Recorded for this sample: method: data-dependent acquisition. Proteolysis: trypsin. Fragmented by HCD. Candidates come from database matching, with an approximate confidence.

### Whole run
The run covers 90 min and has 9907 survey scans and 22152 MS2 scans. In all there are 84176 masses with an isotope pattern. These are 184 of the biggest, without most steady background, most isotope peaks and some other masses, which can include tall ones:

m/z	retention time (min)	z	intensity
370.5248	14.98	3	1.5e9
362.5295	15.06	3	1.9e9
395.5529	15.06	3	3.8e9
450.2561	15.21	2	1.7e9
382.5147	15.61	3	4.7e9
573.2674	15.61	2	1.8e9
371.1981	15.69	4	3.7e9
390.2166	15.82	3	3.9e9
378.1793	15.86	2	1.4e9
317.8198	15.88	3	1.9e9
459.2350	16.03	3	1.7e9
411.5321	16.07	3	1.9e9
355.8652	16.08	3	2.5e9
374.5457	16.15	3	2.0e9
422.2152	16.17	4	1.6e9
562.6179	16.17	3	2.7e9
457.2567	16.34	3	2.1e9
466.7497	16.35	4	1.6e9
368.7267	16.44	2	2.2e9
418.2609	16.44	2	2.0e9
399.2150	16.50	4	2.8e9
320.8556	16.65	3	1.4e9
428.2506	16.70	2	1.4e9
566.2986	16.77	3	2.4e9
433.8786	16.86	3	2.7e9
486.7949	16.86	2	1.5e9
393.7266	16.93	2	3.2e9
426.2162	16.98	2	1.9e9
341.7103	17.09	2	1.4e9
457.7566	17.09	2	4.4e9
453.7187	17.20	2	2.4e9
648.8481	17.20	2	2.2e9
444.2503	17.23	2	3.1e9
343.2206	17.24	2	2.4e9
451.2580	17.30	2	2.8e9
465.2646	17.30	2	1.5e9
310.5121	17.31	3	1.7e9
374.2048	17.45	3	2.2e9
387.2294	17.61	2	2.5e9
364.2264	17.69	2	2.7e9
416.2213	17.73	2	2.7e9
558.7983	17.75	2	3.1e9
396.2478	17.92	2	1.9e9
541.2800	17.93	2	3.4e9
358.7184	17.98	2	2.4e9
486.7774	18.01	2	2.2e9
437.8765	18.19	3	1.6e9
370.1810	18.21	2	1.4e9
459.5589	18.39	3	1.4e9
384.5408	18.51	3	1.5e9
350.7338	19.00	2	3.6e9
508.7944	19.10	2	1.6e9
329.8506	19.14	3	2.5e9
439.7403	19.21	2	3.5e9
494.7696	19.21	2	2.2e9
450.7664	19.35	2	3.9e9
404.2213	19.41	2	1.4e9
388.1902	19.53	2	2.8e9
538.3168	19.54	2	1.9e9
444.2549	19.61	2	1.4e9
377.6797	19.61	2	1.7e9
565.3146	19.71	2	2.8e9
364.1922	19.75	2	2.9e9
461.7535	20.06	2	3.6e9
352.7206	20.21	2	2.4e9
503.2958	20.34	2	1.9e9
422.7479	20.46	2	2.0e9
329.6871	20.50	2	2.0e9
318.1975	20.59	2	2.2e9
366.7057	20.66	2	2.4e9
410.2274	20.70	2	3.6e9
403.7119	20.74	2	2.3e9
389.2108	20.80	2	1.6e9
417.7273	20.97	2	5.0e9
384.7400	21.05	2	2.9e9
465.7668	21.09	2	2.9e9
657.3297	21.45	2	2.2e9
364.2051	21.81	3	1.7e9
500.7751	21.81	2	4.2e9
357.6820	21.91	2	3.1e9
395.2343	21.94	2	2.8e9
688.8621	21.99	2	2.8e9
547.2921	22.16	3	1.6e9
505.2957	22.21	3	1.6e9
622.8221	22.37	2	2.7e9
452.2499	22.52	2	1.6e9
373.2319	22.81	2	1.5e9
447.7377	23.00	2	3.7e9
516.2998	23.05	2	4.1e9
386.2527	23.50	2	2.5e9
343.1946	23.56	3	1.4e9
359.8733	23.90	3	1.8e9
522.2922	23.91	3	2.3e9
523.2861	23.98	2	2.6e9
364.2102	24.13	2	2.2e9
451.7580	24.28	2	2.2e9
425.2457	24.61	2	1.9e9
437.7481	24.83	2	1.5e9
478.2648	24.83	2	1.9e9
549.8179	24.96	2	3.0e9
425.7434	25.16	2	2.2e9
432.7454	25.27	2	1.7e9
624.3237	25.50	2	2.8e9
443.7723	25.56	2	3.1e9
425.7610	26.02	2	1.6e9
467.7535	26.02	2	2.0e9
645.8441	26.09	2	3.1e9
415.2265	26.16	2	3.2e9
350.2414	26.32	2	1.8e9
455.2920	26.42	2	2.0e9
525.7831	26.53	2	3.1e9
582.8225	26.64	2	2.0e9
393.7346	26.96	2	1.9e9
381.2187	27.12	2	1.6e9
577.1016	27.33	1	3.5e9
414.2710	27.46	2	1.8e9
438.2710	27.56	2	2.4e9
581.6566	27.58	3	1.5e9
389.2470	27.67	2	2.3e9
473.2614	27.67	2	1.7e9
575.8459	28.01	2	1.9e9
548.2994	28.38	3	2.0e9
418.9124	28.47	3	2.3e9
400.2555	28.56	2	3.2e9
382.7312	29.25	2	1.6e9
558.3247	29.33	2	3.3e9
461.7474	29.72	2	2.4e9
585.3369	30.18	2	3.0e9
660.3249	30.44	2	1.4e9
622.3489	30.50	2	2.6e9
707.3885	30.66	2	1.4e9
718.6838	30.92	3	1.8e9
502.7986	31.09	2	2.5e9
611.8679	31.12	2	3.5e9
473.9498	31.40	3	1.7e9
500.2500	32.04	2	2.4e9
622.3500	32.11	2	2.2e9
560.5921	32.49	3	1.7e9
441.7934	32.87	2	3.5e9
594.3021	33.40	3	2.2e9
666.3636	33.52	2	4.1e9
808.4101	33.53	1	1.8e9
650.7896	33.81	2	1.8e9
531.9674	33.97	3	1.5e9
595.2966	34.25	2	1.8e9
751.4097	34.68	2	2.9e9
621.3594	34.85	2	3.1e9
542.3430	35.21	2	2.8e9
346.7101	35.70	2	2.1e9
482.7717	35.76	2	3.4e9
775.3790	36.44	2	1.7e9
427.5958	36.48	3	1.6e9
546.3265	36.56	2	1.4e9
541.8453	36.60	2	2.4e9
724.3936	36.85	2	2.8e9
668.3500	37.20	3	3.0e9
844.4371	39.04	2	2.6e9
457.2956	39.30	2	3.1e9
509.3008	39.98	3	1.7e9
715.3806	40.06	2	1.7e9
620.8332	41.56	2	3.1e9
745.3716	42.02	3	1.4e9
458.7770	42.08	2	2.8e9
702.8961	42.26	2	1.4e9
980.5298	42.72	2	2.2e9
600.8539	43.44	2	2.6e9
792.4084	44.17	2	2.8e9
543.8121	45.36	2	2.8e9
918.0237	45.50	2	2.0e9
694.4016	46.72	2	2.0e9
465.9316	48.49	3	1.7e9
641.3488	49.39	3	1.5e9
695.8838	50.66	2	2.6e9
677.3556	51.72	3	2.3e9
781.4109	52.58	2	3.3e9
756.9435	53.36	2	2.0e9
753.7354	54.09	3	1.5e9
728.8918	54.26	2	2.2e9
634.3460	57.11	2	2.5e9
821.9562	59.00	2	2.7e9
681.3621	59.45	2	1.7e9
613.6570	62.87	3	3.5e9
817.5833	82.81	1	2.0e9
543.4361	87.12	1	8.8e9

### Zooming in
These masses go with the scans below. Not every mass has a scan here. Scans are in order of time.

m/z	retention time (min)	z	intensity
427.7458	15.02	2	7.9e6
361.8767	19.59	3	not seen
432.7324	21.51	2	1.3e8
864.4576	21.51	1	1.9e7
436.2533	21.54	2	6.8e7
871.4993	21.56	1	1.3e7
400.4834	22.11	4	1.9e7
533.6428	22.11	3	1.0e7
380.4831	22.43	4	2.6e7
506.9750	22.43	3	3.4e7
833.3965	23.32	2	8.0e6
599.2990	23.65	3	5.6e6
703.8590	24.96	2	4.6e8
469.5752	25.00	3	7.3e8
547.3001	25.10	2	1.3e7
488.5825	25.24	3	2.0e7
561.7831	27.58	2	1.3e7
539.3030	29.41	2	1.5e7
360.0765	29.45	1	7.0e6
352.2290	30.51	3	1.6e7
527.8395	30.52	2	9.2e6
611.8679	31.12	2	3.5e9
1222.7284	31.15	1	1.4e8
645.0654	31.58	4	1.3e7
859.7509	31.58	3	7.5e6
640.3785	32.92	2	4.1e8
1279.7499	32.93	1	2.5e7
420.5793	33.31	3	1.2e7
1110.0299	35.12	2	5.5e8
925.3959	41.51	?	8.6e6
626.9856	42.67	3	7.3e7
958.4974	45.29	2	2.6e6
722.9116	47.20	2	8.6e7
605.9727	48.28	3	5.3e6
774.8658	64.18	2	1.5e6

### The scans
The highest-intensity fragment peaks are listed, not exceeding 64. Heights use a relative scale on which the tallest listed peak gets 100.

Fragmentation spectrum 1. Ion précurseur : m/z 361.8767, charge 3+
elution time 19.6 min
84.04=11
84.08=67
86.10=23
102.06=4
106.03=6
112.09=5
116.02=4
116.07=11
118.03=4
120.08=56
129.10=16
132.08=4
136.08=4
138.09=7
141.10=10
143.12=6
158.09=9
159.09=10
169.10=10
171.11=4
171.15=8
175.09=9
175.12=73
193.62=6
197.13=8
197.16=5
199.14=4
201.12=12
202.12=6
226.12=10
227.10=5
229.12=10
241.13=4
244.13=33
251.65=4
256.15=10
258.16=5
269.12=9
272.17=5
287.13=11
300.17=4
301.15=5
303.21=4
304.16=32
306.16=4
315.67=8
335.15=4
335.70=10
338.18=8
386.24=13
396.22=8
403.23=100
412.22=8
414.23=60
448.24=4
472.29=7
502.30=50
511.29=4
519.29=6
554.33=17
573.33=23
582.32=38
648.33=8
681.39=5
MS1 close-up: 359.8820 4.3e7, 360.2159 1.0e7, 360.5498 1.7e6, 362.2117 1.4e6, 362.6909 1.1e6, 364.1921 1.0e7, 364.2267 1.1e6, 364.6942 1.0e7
Candidate: KDGIPAVVER (confident)
Assigned peaks: y3 at 403.23 | y1 at 175.12 | imm(K-NH3) at 84.08 | b4 at 414.23 | y4 at 502.30 | b6 at 582.32 | b2 at 244.13 | y2 at 304.16 | imm(L/I) at 86.10 | y5 at 573.33 | a6 at 554.33 | a4 at 386.24 | internal VE-CO at 201.12 | y2-NH3 at 287.13 | imm(E-H2O) at 84.04 | internal PA at 169.10 | internal VE at 229.12 | y6^2+ at 335.70 | internal PA-CO at 141.10 | b5^2+ at 256.15 | b2-H2O at 226.12 | y1-NH3 at 158.09 | b4-H2O at 396.22 | internal VV-CO at 171.15 | internal GI-CO at 143.12 | y3^2+ at 202.12 | b2-NH3 at 227.10 | imm(R-NH3) at 112.09 | b3 at 301.15 | b7 at 681.39 | internal VV at 199.14 | y4^2+ at 251.65 | imm(E) at 102.06 | internal GI at 171.11 | b5 at 511.29

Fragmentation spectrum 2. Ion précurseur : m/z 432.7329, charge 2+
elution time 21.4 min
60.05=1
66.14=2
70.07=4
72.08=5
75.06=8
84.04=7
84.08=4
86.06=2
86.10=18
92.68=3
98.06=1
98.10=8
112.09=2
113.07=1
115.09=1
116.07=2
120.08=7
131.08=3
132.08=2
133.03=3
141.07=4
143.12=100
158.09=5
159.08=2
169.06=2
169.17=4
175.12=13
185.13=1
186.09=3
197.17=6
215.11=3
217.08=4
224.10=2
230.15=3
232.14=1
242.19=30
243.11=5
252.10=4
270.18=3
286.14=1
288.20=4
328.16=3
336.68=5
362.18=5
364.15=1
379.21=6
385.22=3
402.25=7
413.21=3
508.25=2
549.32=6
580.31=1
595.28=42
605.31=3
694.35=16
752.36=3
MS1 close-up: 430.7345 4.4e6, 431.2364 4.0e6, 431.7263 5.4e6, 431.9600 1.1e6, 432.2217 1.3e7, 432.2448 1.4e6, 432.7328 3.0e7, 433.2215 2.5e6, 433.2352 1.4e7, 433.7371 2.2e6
Candidate: (+57.02)-IVSEFGR (probable)
Assigned peaks: a1 at 143.12 | y5 at 595.28 | a2 at 242.19 | imm(L/I) at 86.10 | y6 at 694.35 | y1 at 175.12 | imm(E-H2O) at 84.04 | imm(F) at 120.08 | y3 at 379.21 | y1-NH3 at 158.09 | imm(V) at 72.08 | y3-NH3 at 362.18 | internal SE at 217.08 | b2 at 270.18 | y2-NH3 at 215.11 | imm(R-NH3) at 112.09 | y4 at 508.25 | y2 at 232.14 | internal SEF at 364.15 | imm(S) at 60.05

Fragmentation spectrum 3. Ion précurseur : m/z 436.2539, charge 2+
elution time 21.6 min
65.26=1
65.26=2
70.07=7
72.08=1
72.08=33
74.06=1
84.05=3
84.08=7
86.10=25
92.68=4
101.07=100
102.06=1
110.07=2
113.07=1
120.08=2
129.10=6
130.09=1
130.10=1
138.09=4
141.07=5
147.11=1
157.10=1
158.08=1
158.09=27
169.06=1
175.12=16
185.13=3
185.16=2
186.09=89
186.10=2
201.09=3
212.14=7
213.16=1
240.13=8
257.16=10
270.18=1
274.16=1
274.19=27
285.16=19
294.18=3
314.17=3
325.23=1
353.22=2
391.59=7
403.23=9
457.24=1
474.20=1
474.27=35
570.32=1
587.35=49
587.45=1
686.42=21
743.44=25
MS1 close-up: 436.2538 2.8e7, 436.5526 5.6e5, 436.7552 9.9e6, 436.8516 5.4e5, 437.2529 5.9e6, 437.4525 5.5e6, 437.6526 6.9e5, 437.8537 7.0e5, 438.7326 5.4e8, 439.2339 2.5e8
Candidate: (+57.02)-AGVLAEVR (probable)
Assigned peaks: a1 at 101.07 | b2 at 186.09 | y5 at 587.35 | y4 at 474.27 | imm(V) at 72.08 | y2 at 274.19 | a2 at 158.09 | y7 at 743.44 | imm(L/I) at 86.10 | y6 at 686.42 | b3 at 285.16 | y1 at 175.12 | a3 at 257.16 | y3 at 403.23 | internal GV-CO at 129.10 | internal LAE at 314.17 | y5^2+ at 294.18 | imm(E-H2O) at 84.05 | internal LA at 185.13 | internal AE at 201.09 | internal VL-CO at 185.16 | imm(E) at 102.06 | internal GVL at 270.18 | y4-NH3 at 457.24 | y5-NH3 at 570.32 | internal GV at 157.10 | internal VL at 213.16

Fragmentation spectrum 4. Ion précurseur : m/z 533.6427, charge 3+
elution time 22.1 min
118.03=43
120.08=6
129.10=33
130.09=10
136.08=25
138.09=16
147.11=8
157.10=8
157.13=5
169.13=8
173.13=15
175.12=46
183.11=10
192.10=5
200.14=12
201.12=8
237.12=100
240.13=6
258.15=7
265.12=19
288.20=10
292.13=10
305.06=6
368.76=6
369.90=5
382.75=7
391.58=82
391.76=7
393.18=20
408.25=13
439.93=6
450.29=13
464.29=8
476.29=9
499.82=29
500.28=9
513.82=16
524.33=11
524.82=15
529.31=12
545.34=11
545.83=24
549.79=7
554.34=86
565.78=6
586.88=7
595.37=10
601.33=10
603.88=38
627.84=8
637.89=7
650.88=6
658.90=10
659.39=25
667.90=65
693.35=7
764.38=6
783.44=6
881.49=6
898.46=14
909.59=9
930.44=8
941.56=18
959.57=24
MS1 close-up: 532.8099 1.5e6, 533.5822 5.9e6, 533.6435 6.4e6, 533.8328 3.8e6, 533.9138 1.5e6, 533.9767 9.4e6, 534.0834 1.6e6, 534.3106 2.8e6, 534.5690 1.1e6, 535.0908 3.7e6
Candidate: TYQVPVEVRPVRR (probable)
Assigned peaks: a2 at 237.12 | y9^2+ at 554.34 | y11^2+ at 667.90 | y1 at 175.12 | y10^2+ at 603.88 | imm(Y) at 136.08 | y11-NH3^2+ at 659.39 | y9-NH3^2+ at 545.83 | b3 at 393.18 | b2 at 265.12 | b8-H2O at 898.46 | y9-H2O^2+ at 545.34 | y10-NH3^2+ at 595.37 | internal YQ at 292.13 | y11-H2O^2+ at 658.90 | y6^2+ at 391.76

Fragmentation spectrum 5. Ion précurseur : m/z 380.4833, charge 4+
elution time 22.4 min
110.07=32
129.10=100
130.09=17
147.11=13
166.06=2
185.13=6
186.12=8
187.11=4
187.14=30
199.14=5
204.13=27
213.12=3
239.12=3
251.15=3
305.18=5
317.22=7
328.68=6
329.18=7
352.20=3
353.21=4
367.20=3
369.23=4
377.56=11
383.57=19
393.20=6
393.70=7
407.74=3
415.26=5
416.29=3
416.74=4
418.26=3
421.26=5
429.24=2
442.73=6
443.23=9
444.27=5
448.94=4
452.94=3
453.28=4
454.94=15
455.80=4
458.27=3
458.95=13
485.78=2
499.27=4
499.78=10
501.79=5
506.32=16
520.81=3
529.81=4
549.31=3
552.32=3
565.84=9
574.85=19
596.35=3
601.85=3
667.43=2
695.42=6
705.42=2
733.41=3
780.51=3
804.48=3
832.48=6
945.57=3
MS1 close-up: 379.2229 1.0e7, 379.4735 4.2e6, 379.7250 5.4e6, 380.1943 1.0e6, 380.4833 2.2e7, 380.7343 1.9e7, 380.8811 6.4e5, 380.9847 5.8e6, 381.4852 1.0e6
Candidate: (+57.02)-VTIHTARPGIVIGK (probable)
Assigned peaks: a1 at 129.10 | imm(H) at 110.07 | y2 at 204.13 | y11^3+ at 383.57 | y11^2+ at 574.85 | y1-NH3 at 130.09 | y10^2+ at 506.32 | y13^3+ at 454.94 | y1 at 147.11 | y11-H2O^2+ at 565.84 | y2-H2O at 186.12 | y3 at 317.22 | y12^3+ at 421.26 | y2-NH3 at 187.11 | y9^2+ at 455.80 | b10^2+ at 552.32 | b13^3+ at 458.27 | internal IH at 251.15 | internal HT at 239.12 | b11^2+ at 601.85 | y4 at 416.29 | internal TIH at 352.20

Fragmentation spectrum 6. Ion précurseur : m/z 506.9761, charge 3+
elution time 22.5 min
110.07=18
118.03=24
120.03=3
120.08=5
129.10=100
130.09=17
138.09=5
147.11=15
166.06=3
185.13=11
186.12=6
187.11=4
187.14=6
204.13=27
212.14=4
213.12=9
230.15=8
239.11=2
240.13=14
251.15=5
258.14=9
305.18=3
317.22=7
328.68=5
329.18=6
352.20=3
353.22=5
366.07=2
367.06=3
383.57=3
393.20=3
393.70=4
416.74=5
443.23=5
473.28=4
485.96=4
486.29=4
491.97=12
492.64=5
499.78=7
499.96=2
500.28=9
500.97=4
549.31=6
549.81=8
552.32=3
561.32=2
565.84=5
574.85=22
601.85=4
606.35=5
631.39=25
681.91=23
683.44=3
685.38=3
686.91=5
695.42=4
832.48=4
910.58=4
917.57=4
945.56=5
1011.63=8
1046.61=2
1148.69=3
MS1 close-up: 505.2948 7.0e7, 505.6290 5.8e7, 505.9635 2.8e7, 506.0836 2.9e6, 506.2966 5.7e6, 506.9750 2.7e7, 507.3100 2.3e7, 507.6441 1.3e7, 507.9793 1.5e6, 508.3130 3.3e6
Same neutral mass as scan 5, in a different charge state and at about the same time. Recurring here: scan 5's b10^2+, b11^2+, y1, y2, y3, y11^2+ and y11^3+.
Candidate: (+57.02)-VTIHTARPGIVIGK (probable)
Assigned peaks: a1 at 129.10 | y2 at 204.13 | y12^2+ at 631.39 | y13^2+ at 681.91 | y11^2+ at 574.85 | imm(H) at 110.07 | y1-NH3 at 130.09 | y1 at 147.11 | b2-H2O at 240.13 | b2 at 258.14 | y10 at 1011.63 | a2 at 230.15 | y3 at 317.22 | y2-H2O at 186.12 | b3-H2O at 353.22 | b13^2+ at 686.91 | y11-H2O^2+ at 565.84 | internal IH at 251.15 | b11^2+ at 601.85 | p-H2O^3+ at 500.97 | y9 at 910.58 | y2-NH3 at 187.11 | b10^2+ at 552.32 | y11^3+ at 383.57 | y7 at 683.44 | internal TIH at 352.20 | y11 at 1148.69 | internal HT at 239.11

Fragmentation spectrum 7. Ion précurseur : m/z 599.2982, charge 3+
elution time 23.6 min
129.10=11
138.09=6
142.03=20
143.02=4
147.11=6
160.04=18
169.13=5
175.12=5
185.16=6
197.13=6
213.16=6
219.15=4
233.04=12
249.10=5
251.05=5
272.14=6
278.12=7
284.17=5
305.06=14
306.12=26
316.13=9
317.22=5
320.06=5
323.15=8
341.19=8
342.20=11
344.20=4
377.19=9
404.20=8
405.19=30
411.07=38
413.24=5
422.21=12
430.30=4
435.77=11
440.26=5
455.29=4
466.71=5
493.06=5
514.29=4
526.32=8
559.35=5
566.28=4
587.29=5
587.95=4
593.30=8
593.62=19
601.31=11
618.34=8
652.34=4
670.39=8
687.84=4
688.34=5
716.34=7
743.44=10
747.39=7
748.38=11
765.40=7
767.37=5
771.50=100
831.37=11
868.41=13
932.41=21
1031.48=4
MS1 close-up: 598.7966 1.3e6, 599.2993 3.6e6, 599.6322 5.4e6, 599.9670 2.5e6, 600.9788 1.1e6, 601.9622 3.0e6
Candidate: QH(+57.02)VPVFVTDEM(+15.99)VGHK (possible) / (+57.02)-QHVPVFVTDEM(+15.99)VGHK (unlikely)
Assigned peaks, taking the likeliest candidate: b3-NH3 at 405.19 | b2-NH3 at 306.12 | y8 at 932.41 | p-NH3^3+ at 593.62 | y8-CH4SO at 868.41 | b3 at 422.21 | b6-NH3 at 748.38 | b5-NH3 at 601.31 | y1-H2O at 129.10 | y7 at 831.37 | b3-H2O at 404.20 | b5 at 618.34 | b2 at 323.15 | p-H2O^3+ at 593.30 | y3 at 341.19 | b6 at 765.40 | b6-H2O at 747.39 | y6 at 716.34 | y1 at 147.11 | y8^2+ at 466.71 | y12^2+ isotope at 688.34 | y4 at 440.26 | y2 at 284.17 | y7-CH4SO at 767.37 | y5 at 587.29 | y12^2+ at 687.84 | y9 at 1031.48 | internal PVF at 344.20 | y6-CH4SO at 652.34

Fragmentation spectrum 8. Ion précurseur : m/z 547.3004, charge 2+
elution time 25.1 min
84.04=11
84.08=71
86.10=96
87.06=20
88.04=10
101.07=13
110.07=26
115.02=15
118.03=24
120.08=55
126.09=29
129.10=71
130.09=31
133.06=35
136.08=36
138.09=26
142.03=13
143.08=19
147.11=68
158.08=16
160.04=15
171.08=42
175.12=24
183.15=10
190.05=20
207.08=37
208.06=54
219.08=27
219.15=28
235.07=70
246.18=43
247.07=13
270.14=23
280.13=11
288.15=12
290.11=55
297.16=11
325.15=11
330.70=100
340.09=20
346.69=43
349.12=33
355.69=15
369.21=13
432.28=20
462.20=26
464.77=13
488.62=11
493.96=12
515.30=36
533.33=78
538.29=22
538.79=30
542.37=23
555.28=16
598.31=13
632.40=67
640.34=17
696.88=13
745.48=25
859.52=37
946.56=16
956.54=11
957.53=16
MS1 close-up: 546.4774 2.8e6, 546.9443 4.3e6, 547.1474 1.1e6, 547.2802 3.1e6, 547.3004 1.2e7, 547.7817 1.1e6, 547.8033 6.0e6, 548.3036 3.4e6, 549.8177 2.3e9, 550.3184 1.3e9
Candidate: M(+15.99)SNLVTSVVK (confident)
Assigned peaks: imm(L/I) at 86.10 | y5 at 533.33 | y1-H2O at 129.10 | imm(K-NH3) at 84.08 | b2 at 235.07 | y1 at 147.11 | y6 at 632.40 | y2 at 246.18 | b2-CH4SO at 171.08 | a2 at 207.08 | y8 at 859.52 | p-CH4SO^2+ at 515.30 | b3 at 349.12 | y1-NH3 at 130.09 | p-NH3^2+ at 538.79 | b4 at 462.20 | y7 at 745.48 | internal VTS-H2O at 270.14 | p-H2O^2+ at 538.29 | y4 at 432.28 | imm(N) at 87.06 | y9 at 946.56 | y9-H2O^2+ at 464.77 | internal VTS at 288.15

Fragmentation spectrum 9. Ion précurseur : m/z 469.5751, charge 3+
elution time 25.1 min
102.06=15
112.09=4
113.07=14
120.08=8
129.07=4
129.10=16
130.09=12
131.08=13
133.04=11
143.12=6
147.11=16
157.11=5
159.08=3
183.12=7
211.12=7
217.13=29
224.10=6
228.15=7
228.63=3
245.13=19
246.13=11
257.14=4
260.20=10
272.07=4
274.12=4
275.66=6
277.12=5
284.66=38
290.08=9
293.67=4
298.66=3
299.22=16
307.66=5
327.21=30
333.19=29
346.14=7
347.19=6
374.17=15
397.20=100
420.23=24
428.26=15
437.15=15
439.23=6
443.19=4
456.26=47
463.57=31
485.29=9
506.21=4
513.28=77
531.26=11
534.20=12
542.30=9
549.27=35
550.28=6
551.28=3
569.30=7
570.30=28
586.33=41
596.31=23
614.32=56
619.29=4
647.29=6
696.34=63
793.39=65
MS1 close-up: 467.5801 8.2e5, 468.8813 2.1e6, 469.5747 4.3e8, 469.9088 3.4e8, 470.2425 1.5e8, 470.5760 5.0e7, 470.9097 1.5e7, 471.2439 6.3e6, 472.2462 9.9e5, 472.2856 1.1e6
Candidate: RAVEGTPFEC(+57.02)LK (confident)
Assigned peaks: y6^2+ at 397.20 | b5 at 513.28 | y6 at 793.39 | y5 at 696.34 | b6 at 614.32 | b4 at 456.26 | a6 at 586.33 | y4 at 549.27 | p-H2O^3+ at 463.57 | b3 at 327.21 | internal PF-CO at 217.13 | y3 at 420.23 | b6-H2O at 596.31 | internal PF at 245.13 | y1 at 147.11 | y1-H2O at 129.10 | a3 at 299.22 | internal FEC(+57.02) at 437.15 | imm(E) at 102.06 | internal PFE at 374.17 | a4 at 428.26 | internal GT-CO at 131.08 | y1-NH3 at 130.09 | internal PFEC(+57.02) at 534.20 | internal C(+57.02)L-CO at 246.13 | y4-H2O at 531.26 | imm(C(cam)) at 133.04 | y2 at 260.20 | internal EC(+57.02) at 290.08 | imm(F) at 120.08 | b2 at 228.15 | b2-NH3 at 211.12 | b7-H2O^2+ at 347.19 | b4-NH3 at 439.23 | internal PFEC(+57.02)L at 647.29 | internal FE at 277.12 | b6^2+ at 307.66 | b5^2+ at 257.14 | imm(R-NH3) at 112.09 | internal C(+57.02)L at 274.12 | internal EC(+57.02)-H2O at 272.07 | b6-H2O^2+ at 298.66 | internal GT at 159.08 | b4^2+ at 228.63

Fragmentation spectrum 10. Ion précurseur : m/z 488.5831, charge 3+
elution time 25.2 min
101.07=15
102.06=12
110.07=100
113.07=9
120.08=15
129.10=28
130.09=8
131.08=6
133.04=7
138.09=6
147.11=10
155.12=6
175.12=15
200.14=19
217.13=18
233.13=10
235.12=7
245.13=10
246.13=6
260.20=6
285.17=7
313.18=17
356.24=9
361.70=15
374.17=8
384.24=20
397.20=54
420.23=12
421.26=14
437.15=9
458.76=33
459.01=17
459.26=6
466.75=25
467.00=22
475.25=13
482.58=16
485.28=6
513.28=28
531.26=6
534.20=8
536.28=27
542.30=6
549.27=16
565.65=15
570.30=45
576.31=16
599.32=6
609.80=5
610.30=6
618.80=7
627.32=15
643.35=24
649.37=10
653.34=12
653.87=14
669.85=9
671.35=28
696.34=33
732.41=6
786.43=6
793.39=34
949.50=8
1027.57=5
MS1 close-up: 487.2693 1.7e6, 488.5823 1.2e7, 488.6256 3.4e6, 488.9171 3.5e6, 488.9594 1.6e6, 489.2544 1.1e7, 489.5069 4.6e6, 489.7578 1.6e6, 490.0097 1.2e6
Compared with scan 9, the neutral mass is about 57.02 Da heavier. Recurring here: scan 9's y1, y2, y3, y4, y5, y6 and y6^2+. Shifted by that mass: that scan's b2 to 285.17, b3 to 384.24, b4 to 513.28, b5 to 570.30, b6 to 671.35.
Candidate: (+57.02)-RAVEGTPFEC(+57.02)LK (likely)
Assigned peaks: y6^2+ at 397.20 | b5 at 570.30 | y6 at 793.39 | y5 at 696.34 | y1-H2O at 129.10 | b4 at 513.28 | b6 at 671.35 | a6 at 643.35 | b3 at 384.24 | p-H2O^3+ at 482.58 | y4 at 549.27 | imm(F) at 120.08 | y3 at 420.23 | b6-H2O at 653.34 | imm(E) at 102.06 | y1 at 147.11 | a3 at 356.24 | internal FEC(+57.02) at 437.15 | y1-NH3 at 130.09 | internal PFE at 374.17 | internal PFEC(+57.02) at 534.20 | imm(C(cam)) at 133.04 | b2 at 285.17 | a5 at 542.30 | y4-H2O at 531.26 | y2 at 260.20 | a4 at 485.28

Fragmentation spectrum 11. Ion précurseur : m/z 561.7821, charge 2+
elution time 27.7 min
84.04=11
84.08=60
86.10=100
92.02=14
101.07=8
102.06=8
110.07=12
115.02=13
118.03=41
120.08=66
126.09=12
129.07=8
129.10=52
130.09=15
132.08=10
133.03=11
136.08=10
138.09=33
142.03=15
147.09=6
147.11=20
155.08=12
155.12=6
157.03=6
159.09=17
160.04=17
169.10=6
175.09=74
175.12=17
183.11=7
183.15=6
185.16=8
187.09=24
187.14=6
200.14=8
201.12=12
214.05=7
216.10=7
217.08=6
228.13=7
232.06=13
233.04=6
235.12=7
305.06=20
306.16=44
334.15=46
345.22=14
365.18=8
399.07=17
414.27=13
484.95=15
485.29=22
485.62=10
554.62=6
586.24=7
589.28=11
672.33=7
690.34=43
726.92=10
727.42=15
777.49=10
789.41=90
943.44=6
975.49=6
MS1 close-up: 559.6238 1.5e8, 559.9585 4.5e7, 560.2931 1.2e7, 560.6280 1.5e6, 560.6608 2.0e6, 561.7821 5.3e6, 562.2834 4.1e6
Candidate: FWVESEK(+42.01)R (probable)
Assigned peaks: y6 at 789.41 | imm(F) at 120.08 | b2 at 334.15 | a2 at 306.16 | y5 at 690.34 | imm(W) at 159.09 | y1 at 175.12 | y2 at 345.22 | imm(K(ac)-NH3) at 126.09 | imm(E-H2O) at 84.04 | imm(E) at 102.06 | y5-H2O at 672.33 | y7 at 975.49

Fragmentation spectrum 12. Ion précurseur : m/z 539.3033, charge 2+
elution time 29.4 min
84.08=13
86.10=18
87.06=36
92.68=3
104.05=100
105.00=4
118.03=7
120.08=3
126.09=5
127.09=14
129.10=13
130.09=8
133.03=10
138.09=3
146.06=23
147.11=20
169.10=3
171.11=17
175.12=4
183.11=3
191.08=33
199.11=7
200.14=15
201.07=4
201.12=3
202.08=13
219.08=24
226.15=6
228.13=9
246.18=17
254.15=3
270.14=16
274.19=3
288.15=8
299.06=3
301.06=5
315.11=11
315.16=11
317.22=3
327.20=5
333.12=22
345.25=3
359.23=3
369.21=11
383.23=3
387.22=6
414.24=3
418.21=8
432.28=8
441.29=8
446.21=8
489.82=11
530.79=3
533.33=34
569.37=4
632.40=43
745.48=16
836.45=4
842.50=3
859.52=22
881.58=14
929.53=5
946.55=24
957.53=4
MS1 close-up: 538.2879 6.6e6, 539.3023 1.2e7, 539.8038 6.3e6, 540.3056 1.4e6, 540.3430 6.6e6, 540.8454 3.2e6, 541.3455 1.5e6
Against scan 8, the neutral mass is about 15.99 Da lighter. Recurring here: that scan's y1, y2, y4, y5, y6, y7, y8 and y9. Moved by the same mass: scan 8's b2 to 219.08, b3 to 333.12, b4 to 446.21.
Candidate: MSNLVTSVVK (confident)
Assigned peaks: imm(M) at 104.05 | y6 at 632.40 | imm(N) at 87.06 | y5 at 533.33 | a2 at 191.08 | y9 at 946.55 | b2 at 219.08 | b3 at 333.12 | y8 at 859.52 | y1 at 147.11 | imm(L/I) at 86.10 | y2 at 246.18 | y7 at 745.48 | internal VTS-H2O at 270.14 | internal NL-CO at 200.14 | internal SN at 202.08 | imm(K-NH3) at 84.08 | y1-H2O at 129.10 | b3-H2O at 315.11 | internal SNL at 315.16 | internal NL at 228.13 | y4 at 432.28 | internal VTS at 288.15 | y1-NH3 at 130.09 | b4 at 446.21 | a4 at 418.21 | internal VTSV at 387.22 | y9-NH3 at 929.53 | internal NLV at 327.20 | b2-H2O at 201.07 | y3 at 345.25 | internal VT at 201.12 | internal VT-H2O at 183.11 | p-NH3^2+ at 530.79 | internal SNLV at 414.24 | y8-NH3 at 842.50

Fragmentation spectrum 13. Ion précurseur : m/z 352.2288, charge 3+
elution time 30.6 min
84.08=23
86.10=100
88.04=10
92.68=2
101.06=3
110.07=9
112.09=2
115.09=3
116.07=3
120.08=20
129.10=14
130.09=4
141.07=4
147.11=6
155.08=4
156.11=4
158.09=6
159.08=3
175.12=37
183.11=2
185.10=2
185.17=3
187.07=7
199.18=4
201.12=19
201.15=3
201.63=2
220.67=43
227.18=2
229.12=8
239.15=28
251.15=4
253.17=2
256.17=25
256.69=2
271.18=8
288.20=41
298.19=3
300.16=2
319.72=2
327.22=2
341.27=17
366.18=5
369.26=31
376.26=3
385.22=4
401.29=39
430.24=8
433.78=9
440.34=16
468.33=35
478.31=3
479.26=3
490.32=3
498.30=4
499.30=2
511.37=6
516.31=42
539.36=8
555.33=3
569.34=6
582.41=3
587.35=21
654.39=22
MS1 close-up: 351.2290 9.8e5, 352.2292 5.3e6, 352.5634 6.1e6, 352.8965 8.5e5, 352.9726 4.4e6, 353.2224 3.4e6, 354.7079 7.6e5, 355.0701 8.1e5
Candidate: VRLVADLIR (confident)
Assigned peaks: imm(L/I) at 86.10 | y4 at 516.31 | y2 at 288.20 | y3 at 401.29 | y1 at 175.12 | b4 at 468.33 | b3 at 369.26 | b2-NH3 at 239.15 | b2 at 256.17 | b6 at 654.39 | y5 at 587.35 | b2-NH3^2+ at 120.08 | internal DL-CO at 201.12 | a3 at 341.27 | a4 at 440.34 | imm(D) at 88.04 | y2-NH3 at 271.18 | b5 at 539.36 | internal DL at 229.12 | internal AD at 187.07 | y1-NH3 at 158.09 | y5-H2O at 569.34 | a5 at 511.37 | internal LI-CO at 199.18 | y4-H2O at 498.30 | y3^2+ at 201.15 | y8^2+ at 478.31 | internal AD-CO at 159.08 | internal ADL at 300.16 | internal LI at 227.18 | imm(R-NH3) at 112.09

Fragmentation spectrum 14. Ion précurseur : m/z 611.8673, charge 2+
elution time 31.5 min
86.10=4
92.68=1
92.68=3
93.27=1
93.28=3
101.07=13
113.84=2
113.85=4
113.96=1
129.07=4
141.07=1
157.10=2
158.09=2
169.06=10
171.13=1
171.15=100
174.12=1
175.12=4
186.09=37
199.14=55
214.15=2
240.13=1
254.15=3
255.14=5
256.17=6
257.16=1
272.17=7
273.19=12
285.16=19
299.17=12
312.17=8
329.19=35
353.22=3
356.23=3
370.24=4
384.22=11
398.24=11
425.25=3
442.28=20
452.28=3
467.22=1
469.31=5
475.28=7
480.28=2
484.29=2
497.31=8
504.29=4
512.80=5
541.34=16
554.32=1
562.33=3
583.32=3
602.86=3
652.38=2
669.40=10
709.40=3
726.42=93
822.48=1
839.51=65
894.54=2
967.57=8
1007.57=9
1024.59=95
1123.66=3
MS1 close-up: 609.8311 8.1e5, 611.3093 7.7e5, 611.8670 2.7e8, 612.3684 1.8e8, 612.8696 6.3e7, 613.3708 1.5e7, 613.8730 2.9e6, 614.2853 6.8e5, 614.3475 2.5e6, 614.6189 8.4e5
Candidate: VVGQLGQVLGPR (confident)
Assigned peaks: a2 at 171.15 | y10 at 1024.59 | y7 at 726.42 | y8 at 839.51 | b2 at 199.14 | internal GQ at 186.09 | y3 at 329.19 | y4 at 442.28 | internal VGQ at 285.16 | y5 at 541.34 | imm(Q) at 101.07 | internal GQL at 299.17 | b4 at 384.22 | internal VGQL at 398.24 | y6 at 669.40 | y10-NH3 at 1007.57 | y3-NH3 at 312.17 | y9 at 967.57 | b5 at 497.31 | y2 at 272.17 | b3 at 256.17 | y2-NH3 at 255.14 | y10^2+ at 512.80 | a5 at 469.31 | y1 at 175.12 | imm(L/I) at 86.10 | y10-NH3^2+ at 504.29 | y11^2+ at 562.33 | y4-NH3 at 425.25 | a4 at 356.23 | y11 at 1123.66 | p-H2O^2+ at 602.86 | y7-NH3 at 709.40 | y9^2+ at 484.29 | y1-NH3 at 158.09 | b9 at 894.54 | y6-NH3 at 652.38 | b5-NH3 at 480.28 | internal VG at 157.10 | y8-NH3 at 822.48

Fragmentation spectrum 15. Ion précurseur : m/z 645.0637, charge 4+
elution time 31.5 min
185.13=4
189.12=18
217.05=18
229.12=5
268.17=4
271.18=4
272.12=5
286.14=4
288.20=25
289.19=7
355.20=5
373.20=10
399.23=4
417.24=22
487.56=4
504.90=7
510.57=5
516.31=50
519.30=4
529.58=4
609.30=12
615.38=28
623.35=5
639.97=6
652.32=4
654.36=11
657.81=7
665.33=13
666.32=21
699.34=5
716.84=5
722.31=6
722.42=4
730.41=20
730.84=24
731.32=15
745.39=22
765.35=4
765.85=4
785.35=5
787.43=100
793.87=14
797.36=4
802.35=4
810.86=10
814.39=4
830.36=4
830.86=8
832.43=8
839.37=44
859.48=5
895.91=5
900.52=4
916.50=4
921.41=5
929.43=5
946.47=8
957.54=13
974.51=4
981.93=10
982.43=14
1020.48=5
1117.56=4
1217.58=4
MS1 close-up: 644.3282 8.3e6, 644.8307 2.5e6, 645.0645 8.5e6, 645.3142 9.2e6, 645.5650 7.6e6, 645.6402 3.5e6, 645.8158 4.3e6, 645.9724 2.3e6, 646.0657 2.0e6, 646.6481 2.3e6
Candidate: TTK(+42.01)LHVHDENNEC(+57.02)GIGDVVEIR (probable)
Assigned peaks: y7 at 787.43 | y4 at 516.31 | b14^2+ at 839.37 | y5 at 615.38 | y2 at 288.20 | b12^2+ at 730.84 | y3 at 417.24 | b11^2+ at 666.32 | y6 at 730.41 | y14-NH3^2+ at 793.87 | b17^2+ isotope at 982.43 | y9 at 957.54 | b10^2+ at 609.30 | b17^2+ at 981.93 | b13^2+ at 810.86 | b14-NH3^2+ at 830.86 | b11-NH3^2+ at 657.81 | b5 at 623.35 | internal GDV at 272.12 | b15^2+ at 895.91 | b3-H2O at 355.20 | internal VE at 229.12 | b7 at 859.48 | y8 at 900.52 | internal IGD at 286.14 | b8 at 974.51 | b10 at 1217.58 | b14-H2O^2+ at 830.36 | b6 at 722.42 | b12^3+ at 487.56 | y10 at 1117.56 | b13-NH3^2+ at 802.35 | y2-NH3 at 271.18

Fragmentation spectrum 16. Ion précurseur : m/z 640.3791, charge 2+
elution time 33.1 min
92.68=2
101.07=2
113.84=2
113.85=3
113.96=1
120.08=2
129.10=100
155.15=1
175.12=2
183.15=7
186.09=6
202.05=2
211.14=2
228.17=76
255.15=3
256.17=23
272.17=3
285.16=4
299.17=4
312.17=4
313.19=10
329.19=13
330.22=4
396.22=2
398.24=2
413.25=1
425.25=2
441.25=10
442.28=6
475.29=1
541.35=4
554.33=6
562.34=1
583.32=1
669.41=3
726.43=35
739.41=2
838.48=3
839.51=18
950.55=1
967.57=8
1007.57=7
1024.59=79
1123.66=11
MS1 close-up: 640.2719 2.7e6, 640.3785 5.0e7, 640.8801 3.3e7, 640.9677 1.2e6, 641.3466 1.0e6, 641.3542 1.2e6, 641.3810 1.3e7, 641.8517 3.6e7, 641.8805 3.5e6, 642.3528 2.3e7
Relative to scan 14, the neutral mass is about 57.02 Da heavier. Recurring here: scan 14's y5, y6, y7, y8, y9, y10, y11 and y11^2+. Shifted by that mass: that scan's b2 to 256.17, b3 to 313.19, b4 to 441.25, b5 to 554.33.
Candidate: (+57.02)-VVGQLGQVLGPR (probable)
Assigned peaks: a1 at 129.10 | y10 at 1024.59 | a2 at 228.17 | y7 at 726.43 | b2 at 256.17 | y8 at 839.51 | y3 at 329.19 | y11 at 1123.66 | b4 at 441.25 | b3 at 313.19 | y9 at 967.57 | y10-NH3 at 1007.57 | internal GQ at 186.09 | y4 at 442.28 | b5 at 554.33 | internal VGQ at 285.16 | y5 at 541.35 | internal GQL at 299.17 | y3-NH3 at 312.17 | y6 at 669.41 | b8 at 838.48 | y2-NH3 at 255.15 | y2 at 272.17 | imm(Q) at 101.07 | y4-NH3 at 425.25 | internal VGQL at 398.24 | y1 at 175.12 | b7 at 739.41 | y9-NH3 at 950.55 | y11^2+ at 562.34 | a4 at 413.25

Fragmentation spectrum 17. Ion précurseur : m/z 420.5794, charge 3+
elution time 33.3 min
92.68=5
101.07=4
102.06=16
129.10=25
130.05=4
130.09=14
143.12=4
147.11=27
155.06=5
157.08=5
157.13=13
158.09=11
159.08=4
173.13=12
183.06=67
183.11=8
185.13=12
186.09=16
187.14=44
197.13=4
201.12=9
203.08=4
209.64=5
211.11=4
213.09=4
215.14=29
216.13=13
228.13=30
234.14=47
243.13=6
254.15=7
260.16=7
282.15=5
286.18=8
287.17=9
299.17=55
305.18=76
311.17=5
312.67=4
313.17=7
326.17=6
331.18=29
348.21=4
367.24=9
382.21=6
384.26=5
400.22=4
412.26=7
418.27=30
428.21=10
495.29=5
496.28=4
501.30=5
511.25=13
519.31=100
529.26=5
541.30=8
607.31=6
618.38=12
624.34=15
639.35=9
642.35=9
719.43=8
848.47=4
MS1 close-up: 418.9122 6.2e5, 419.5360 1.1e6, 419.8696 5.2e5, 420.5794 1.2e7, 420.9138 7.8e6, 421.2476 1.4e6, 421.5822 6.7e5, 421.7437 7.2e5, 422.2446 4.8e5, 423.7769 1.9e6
Candidate: INALETVTIASK (confident)
Assigned peaks: y5 at 519.31 | y3 at 305.18 | b3 at 299.17 | y2 at 234.14 | internal TI-CO at 187.14 | y4 at 418.27 | b2 at 228.13 | internal TI at 215.14 | y1 at 147.11 | y1-H2O at 129.10 | imm(E) at 102.06 | internal NA at 186.09 | b6-H2O at 624.34 | y1-NH3 at 130.09 | internal AL-CO at 157.13 | y2-H2O at 216.13 | internal AL at 185.13 | y6 at 618.38 | internal NA-CO at 158.09 | internal NALE at 428.21 | b6 at 642.35 | y3-H2O at 287.17 | y4-NH3^2+ at 201.12 | y7 at 719.43 | internal TIA at 286.18 | b5 at 541.30 | y5^2+ at 260.16 | b4 at 412.26 | internal LE at 243.13 | a4 at 384.26 | y4^2+ at 209.64 | y5-H2O at 501.30 | b3-NH3 at 282.15 | internal AS at 159.08 | y8 at 848.47 | b2-NH3 at 211.11 | internal TI-H2O at 197.13

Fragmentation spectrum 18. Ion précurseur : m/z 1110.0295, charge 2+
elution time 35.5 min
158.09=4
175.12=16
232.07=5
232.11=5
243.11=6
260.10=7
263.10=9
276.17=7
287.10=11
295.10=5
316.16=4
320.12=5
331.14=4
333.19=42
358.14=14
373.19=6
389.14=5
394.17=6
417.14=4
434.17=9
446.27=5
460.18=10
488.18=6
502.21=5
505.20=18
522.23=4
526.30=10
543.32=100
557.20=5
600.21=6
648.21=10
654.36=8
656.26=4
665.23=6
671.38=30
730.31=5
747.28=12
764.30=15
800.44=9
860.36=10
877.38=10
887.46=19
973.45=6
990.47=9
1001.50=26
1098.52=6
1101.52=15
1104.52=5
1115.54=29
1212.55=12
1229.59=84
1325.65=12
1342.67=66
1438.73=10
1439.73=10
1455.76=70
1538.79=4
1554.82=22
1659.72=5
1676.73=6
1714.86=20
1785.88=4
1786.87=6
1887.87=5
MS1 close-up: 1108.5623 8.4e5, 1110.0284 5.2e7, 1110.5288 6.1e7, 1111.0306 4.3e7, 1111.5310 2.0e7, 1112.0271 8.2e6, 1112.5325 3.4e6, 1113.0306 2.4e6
Candidate: FDGNAC(+57.02)VILNNNSEQPIGTR (possible) / FDGNAC(+57.02)VLLNNNSEQPIGTR (possible)
Assigned peaks, taking the likeliest candidate: y5 at 543.32 | y11 at 1229.59 | y13 at 1455.76 | y12 at 1342.67 | y3 at 333.19 | y6 at 671.38 | y10 at 1115.54 | y9 at 1001.50 | y14 at 1554.82 | y15 at 1714.86 | y8 at 887.46 | b5 at 505.20 | y1 at 175.12 | b7 at 764.30 | p-NH3^2+ at 1101.52 | internal DGNA at 358.14 | y11-NH3 at 1212.55 | y12-NH3 at 1325.65 | b7-NH3 at 747.28 | internal DGN at 287.10 | y13-NH3 isotope at 1439.73 | b8 at 877.38 | y5-NH3 at 526.30 | b6-NH3 at 648.21 | y13-NH3 at 1438.73 | b8-NH3 at 860.36 | b4 at 434.17 | b9 at 990.47 | b2 at 263.10 | y6-NH3 at 654.36 | internal C(+57.02)V at 260.10 | y2 at 276.17 | b9-NH3 at 973.45 | internal GNA at 243.11 | b15 at 1676.73 | y16 isotope at 1786.87 | b5-NH3 at 488.18 | internal C(+57.02)VI at 373.19 | b6 at 665.23 | y10-NH3 at 1098.52 | internal C(+57.02)V-CO at 232.11 | b10 at 1104.52 | y4 at 446.27 | b3 at 320.12 | b15-NH3 at 1659.72 | internal AC(+57.02) at 232.07 | y16 at 1785.88 | y3-NH3 at 316.16 | internal AC(+57.02)V at 331.14 | y1-NH3 at 158.09 | b4-NH3 at 417.14

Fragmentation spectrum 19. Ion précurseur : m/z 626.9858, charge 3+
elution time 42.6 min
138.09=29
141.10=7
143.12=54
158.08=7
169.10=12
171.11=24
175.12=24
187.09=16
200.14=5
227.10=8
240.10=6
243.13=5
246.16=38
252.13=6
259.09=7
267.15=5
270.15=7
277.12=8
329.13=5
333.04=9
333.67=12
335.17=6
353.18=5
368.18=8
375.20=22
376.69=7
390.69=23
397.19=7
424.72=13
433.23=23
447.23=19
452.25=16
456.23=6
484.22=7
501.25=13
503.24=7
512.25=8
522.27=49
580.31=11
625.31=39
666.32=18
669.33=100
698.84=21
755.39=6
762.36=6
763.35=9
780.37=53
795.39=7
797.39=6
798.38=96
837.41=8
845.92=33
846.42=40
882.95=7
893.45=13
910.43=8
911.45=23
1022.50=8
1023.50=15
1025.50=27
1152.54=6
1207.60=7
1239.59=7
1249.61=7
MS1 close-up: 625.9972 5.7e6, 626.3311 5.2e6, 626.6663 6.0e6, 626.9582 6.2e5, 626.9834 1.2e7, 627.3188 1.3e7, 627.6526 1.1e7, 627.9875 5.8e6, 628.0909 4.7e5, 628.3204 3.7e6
Candidate: ELEFFFPIKNMLYST (unlikely) / LFIDDTAGISPSEMRAR (unlikely)
Assigned peaks, taking the likeliest candidate: b11^2+ at 698.84 | b5 at 666.32 | b8 at 1023.50 | b7 at 910.43 | b12^2+ at 755.39 | b2 at 243.13

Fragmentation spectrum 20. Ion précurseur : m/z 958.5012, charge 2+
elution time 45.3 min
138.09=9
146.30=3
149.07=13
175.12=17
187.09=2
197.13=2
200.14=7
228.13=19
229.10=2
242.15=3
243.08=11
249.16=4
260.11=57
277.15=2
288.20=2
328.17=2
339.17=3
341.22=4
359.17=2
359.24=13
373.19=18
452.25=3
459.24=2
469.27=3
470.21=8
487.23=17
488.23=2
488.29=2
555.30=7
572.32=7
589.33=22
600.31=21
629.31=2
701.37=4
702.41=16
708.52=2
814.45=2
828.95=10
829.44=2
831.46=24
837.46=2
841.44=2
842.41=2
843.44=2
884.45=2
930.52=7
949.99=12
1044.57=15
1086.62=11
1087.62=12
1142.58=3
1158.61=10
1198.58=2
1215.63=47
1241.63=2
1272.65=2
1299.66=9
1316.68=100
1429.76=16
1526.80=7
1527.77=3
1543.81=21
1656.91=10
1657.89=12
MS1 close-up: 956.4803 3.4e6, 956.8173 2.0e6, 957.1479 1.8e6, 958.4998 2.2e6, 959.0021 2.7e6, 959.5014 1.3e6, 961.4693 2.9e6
Candidate: MQLNITGNNVEITEALR (confident)
Assigned peaks: y12 at 1316.68 | b2 at 260.11 | y11 at 1215.63 | y7 at 831.46 | y5 at 589.33 | b5 at 600.31 | y14 at 1543.81 | internal LN at 228.13 | b3 at 373.19 | y1 at 175.12 | b4 at 487.23 | y6 at 702.41 | y13 at 1429.76 | y9 at 1044.57 | y3 at 359.24 | p-NH3^2+ at 949.99 | b2-NH3 at 243.08 | y15^2+ at 828.95 | y10 at 1158.61 | y12-NH3 at 1299.66 | b4-NH3 at 470.21 | y8 at 930.52 | a5 at 572.32 | internal LN-CO at 200.14 | y14-NH3 at 1526.80 | internal LNI at 341.22 | b6 at 701.37 | internal QL at 242.15 | internal QLNI at 469.27 | a4 at 459.24 | y2 at 288.20

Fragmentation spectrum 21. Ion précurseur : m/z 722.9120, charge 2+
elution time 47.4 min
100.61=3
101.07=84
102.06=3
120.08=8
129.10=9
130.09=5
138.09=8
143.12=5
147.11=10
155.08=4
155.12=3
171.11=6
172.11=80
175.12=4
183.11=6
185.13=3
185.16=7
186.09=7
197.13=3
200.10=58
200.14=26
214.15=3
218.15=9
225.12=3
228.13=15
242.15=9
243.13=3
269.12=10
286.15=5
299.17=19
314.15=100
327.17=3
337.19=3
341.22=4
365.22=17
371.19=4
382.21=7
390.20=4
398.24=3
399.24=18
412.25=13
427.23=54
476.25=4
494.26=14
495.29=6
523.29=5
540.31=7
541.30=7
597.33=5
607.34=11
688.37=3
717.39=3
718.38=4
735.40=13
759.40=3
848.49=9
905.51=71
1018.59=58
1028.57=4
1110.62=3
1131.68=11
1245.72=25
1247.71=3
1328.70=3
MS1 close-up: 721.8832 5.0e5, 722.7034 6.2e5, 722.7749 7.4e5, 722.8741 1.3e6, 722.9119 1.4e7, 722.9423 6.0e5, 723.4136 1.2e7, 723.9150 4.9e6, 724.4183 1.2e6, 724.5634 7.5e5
Candidate: (+57.02)-AANIIGIQIEFAK (likely)
Assigned peaks: b3 at 314.15 | a1 at 101.07 | a2 at 172.11 | y8 at 905.51 | y9 at 1018.59 | b2 at 200.10 | b4 at 427.23 | y2-H2O at 200.14 | y11 at 1245.72 | internal ANI at 299.17 | a4 at 399.24 | y3 at 365.22 | internal NI at 228.13 | y4 at 494.26 | y6 at 735.40 | internal ANII at 412.25 | y5 at 607.34 | y10 at 1131.68 | y1 at 147.11 | y1-H2O at 129.10 | y2 at 218.15 | y7 at 848.49 | internal IQ at 242.15 | imm(F) at 120.08 | internal AN at 186.09 | b5 at 540.31 | internal IG at 171.11 | b6 at 597.33 | internal IG-CO at 143.12 | b5-NH3 at 523.29 | y1-NH3 at 130.09 | a3 at 286.15 | y6-NH3 at 718.38 | internal QIE at 371.19 | y4-H2O at 476.25 | internal NII at 341.22 | internal IEF at 390.20 | internal NIIG at 398.24 | internal IQ-CO at 214.15 | y6-H2O at 717.39 | internal IE at 243.13 | imm(E) at 102.06 | internal IE-H2O at 225.12

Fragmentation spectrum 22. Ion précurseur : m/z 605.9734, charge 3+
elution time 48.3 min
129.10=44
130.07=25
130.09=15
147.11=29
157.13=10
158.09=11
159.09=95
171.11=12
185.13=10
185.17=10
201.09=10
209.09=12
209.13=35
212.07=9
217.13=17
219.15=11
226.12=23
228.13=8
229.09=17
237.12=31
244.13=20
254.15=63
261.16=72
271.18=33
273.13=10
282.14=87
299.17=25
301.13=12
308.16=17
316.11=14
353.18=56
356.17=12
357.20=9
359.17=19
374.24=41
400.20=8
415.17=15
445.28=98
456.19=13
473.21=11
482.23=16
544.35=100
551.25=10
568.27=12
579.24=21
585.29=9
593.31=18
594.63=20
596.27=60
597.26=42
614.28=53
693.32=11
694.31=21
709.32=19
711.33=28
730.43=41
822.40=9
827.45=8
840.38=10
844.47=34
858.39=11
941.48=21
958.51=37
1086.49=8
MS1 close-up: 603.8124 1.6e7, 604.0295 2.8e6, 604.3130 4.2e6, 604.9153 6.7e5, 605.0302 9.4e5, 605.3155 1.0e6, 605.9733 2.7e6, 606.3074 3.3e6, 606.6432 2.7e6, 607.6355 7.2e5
Candidate: (+57.02)-QLAEDPFNNWVALNK (possible)
Assigned peaks: y5 at 544.35 | y4 at 445.28 | imm(W) at 159.09 | b2-NH3 at 282.14 | y2 at 261.16 | b5-H2O at 596.27 | b3-NH3 at 353.18 | b5 at 614.28 | y1-H2O at 129.10 | b5-NH3 at 597.26 | y6 at 730.43 | y3 at 374.24 | y8 at 958.51 | y7 at 844.47 | a2 at 271.18 | y1 at 147.11 | b6 at 711.33 | b2 at 299.17 | y8-NH3 at 941.48 | b6-NH3 at 694.31 | y2-NH3 at 244.13 | internal PFN at 359.17 | y10-NH3^2+ at 593.31 | internal NN at 229.09 | b4-NH3 at 482.23 | y1-NH3 at 130.09 | internal NNW at 415.17 | internal AED at 316.11 | internal NW at 301.13 | internal VA at 171.11 | a1 at 158.09 | b6-H2O at 693.32 | internal PFNN at 473.21 | internal LA-CO at 157.13 | internal LA at 185.13 | internal NW-CO at 273.13 | internal AE at 201.09 | b7-H2O at 840.38 | y6-NH3^2+ at 357.20 | internal LN at 228.13 | b9 at 1086.49 | internal NWV at 400.20 | y7-NH3 at 827.45

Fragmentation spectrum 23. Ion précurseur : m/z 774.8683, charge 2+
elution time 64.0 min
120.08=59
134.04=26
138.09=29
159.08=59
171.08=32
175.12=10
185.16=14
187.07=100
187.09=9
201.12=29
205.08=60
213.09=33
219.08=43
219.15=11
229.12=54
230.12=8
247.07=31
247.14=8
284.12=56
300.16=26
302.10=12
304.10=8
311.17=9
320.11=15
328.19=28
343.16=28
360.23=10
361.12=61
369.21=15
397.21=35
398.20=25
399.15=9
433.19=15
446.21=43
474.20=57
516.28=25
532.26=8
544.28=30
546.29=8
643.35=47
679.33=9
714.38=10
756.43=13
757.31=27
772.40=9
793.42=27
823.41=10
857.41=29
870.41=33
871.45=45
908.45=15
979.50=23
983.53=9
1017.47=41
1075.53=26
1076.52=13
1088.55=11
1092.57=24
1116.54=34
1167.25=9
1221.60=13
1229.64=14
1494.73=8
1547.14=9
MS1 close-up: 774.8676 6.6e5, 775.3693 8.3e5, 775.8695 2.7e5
Candidate: DMGGLPDALFVIDAD (confident)
Assigned peaks: y2-H2O at 187.07 | b4 at 361.12 | y2 at 205.08 | imm(F) at 120.08 | b5 at 474.20 | internal PDA at 284.12 | internal ID at 229.12 | internal PDALFV at 643.35 | a2 at 219.08 | a5 at 446.21 | b10 at 1017.47 | internal LPDA at 397.21 | b11 at 1116.54 | b9 at 870.41 | internal PD at 213.09 | b2 at 247.07 | internal PDALF at 544.28 | internal ID-CO at 201.12 | internal VID at 328.19 | b8 at 757.31 | internal DAL at 300.16 | y10 at 1075.53 | y1 at 134.04 | y4 at 433.19 | y3 at 320.11 | y3-H2O at 302.10 | internal FV-CO at 219.15 | a11 at 1088.55 | internal LFV at 360.23 | y6 at 679.33 | internal FV at 247.14 | y5 at 532.26 | b3 at 304.10

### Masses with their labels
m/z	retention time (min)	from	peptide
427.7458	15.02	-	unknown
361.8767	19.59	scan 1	KDGIPAVVER
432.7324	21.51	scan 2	(+57.02)-IVSEFGR
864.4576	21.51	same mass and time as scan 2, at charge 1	(+57.02)-IVSEFGR
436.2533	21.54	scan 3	(+57.02)-AGVLAEVR
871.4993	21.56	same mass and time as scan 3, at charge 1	(+57.02)-AGVLAEVR
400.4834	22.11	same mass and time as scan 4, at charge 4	TYQVPVEVRPVRR
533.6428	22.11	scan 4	TYQVPVEVRPVRR
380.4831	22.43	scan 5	(+57.02)-VTIHTARPGIVIGK
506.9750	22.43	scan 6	(+57.02)-VTIHTARPGIVIGK
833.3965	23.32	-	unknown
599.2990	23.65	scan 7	QH(+57.02)VPVFVTDEM(+15.99)VGHK (uncertain)
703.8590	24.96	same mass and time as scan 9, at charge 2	RAVEGTPFEC(+57.02)LK
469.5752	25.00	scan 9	RAVEGTPFEC(+57.02)LK
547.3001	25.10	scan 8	M(+15.99)SNLVTSVVK
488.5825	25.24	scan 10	(+57.02)-RAVEGTPFEC(+57.02)LK (uncertain)
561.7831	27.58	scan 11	FWVESEK(+42.01)R
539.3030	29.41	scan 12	MSNLVTSVVK
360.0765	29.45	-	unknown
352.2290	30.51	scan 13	VRLVADLIR
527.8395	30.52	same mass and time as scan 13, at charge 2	VRLVADLIR
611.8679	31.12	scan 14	VVGQLGQVLGPR
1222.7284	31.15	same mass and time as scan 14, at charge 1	VVGQLGQVLGPR
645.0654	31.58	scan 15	TTK(+42.01)LHVHDENNEC(+57.02)GIGDVVEIR
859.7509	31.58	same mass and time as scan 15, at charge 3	TTK(+42.01)LHVHDENNEC(+57.02)GIGDVVEIR
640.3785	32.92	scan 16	(+57.02)-VVGQLGQVLGPR
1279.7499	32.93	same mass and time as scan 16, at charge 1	(+57.02)-VVGQLGQVLGPR
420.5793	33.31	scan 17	INALETVTIASK
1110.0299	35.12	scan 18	FDGNAC(+57.02)VILNNNSEQPIGTR (I or L uncertain)
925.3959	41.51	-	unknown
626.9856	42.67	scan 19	ELEFFFPIKNMLYST (only a guess)
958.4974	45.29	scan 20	MQLNITGNNVEITEALR
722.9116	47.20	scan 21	(+57.02)-AANIIGIQIEFAK (uncertain)
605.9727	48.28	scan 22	(+57.02)-QLAEDPFNNWVALNK (only a guess)
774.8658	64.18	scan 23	DMGGLPDALFVIDAD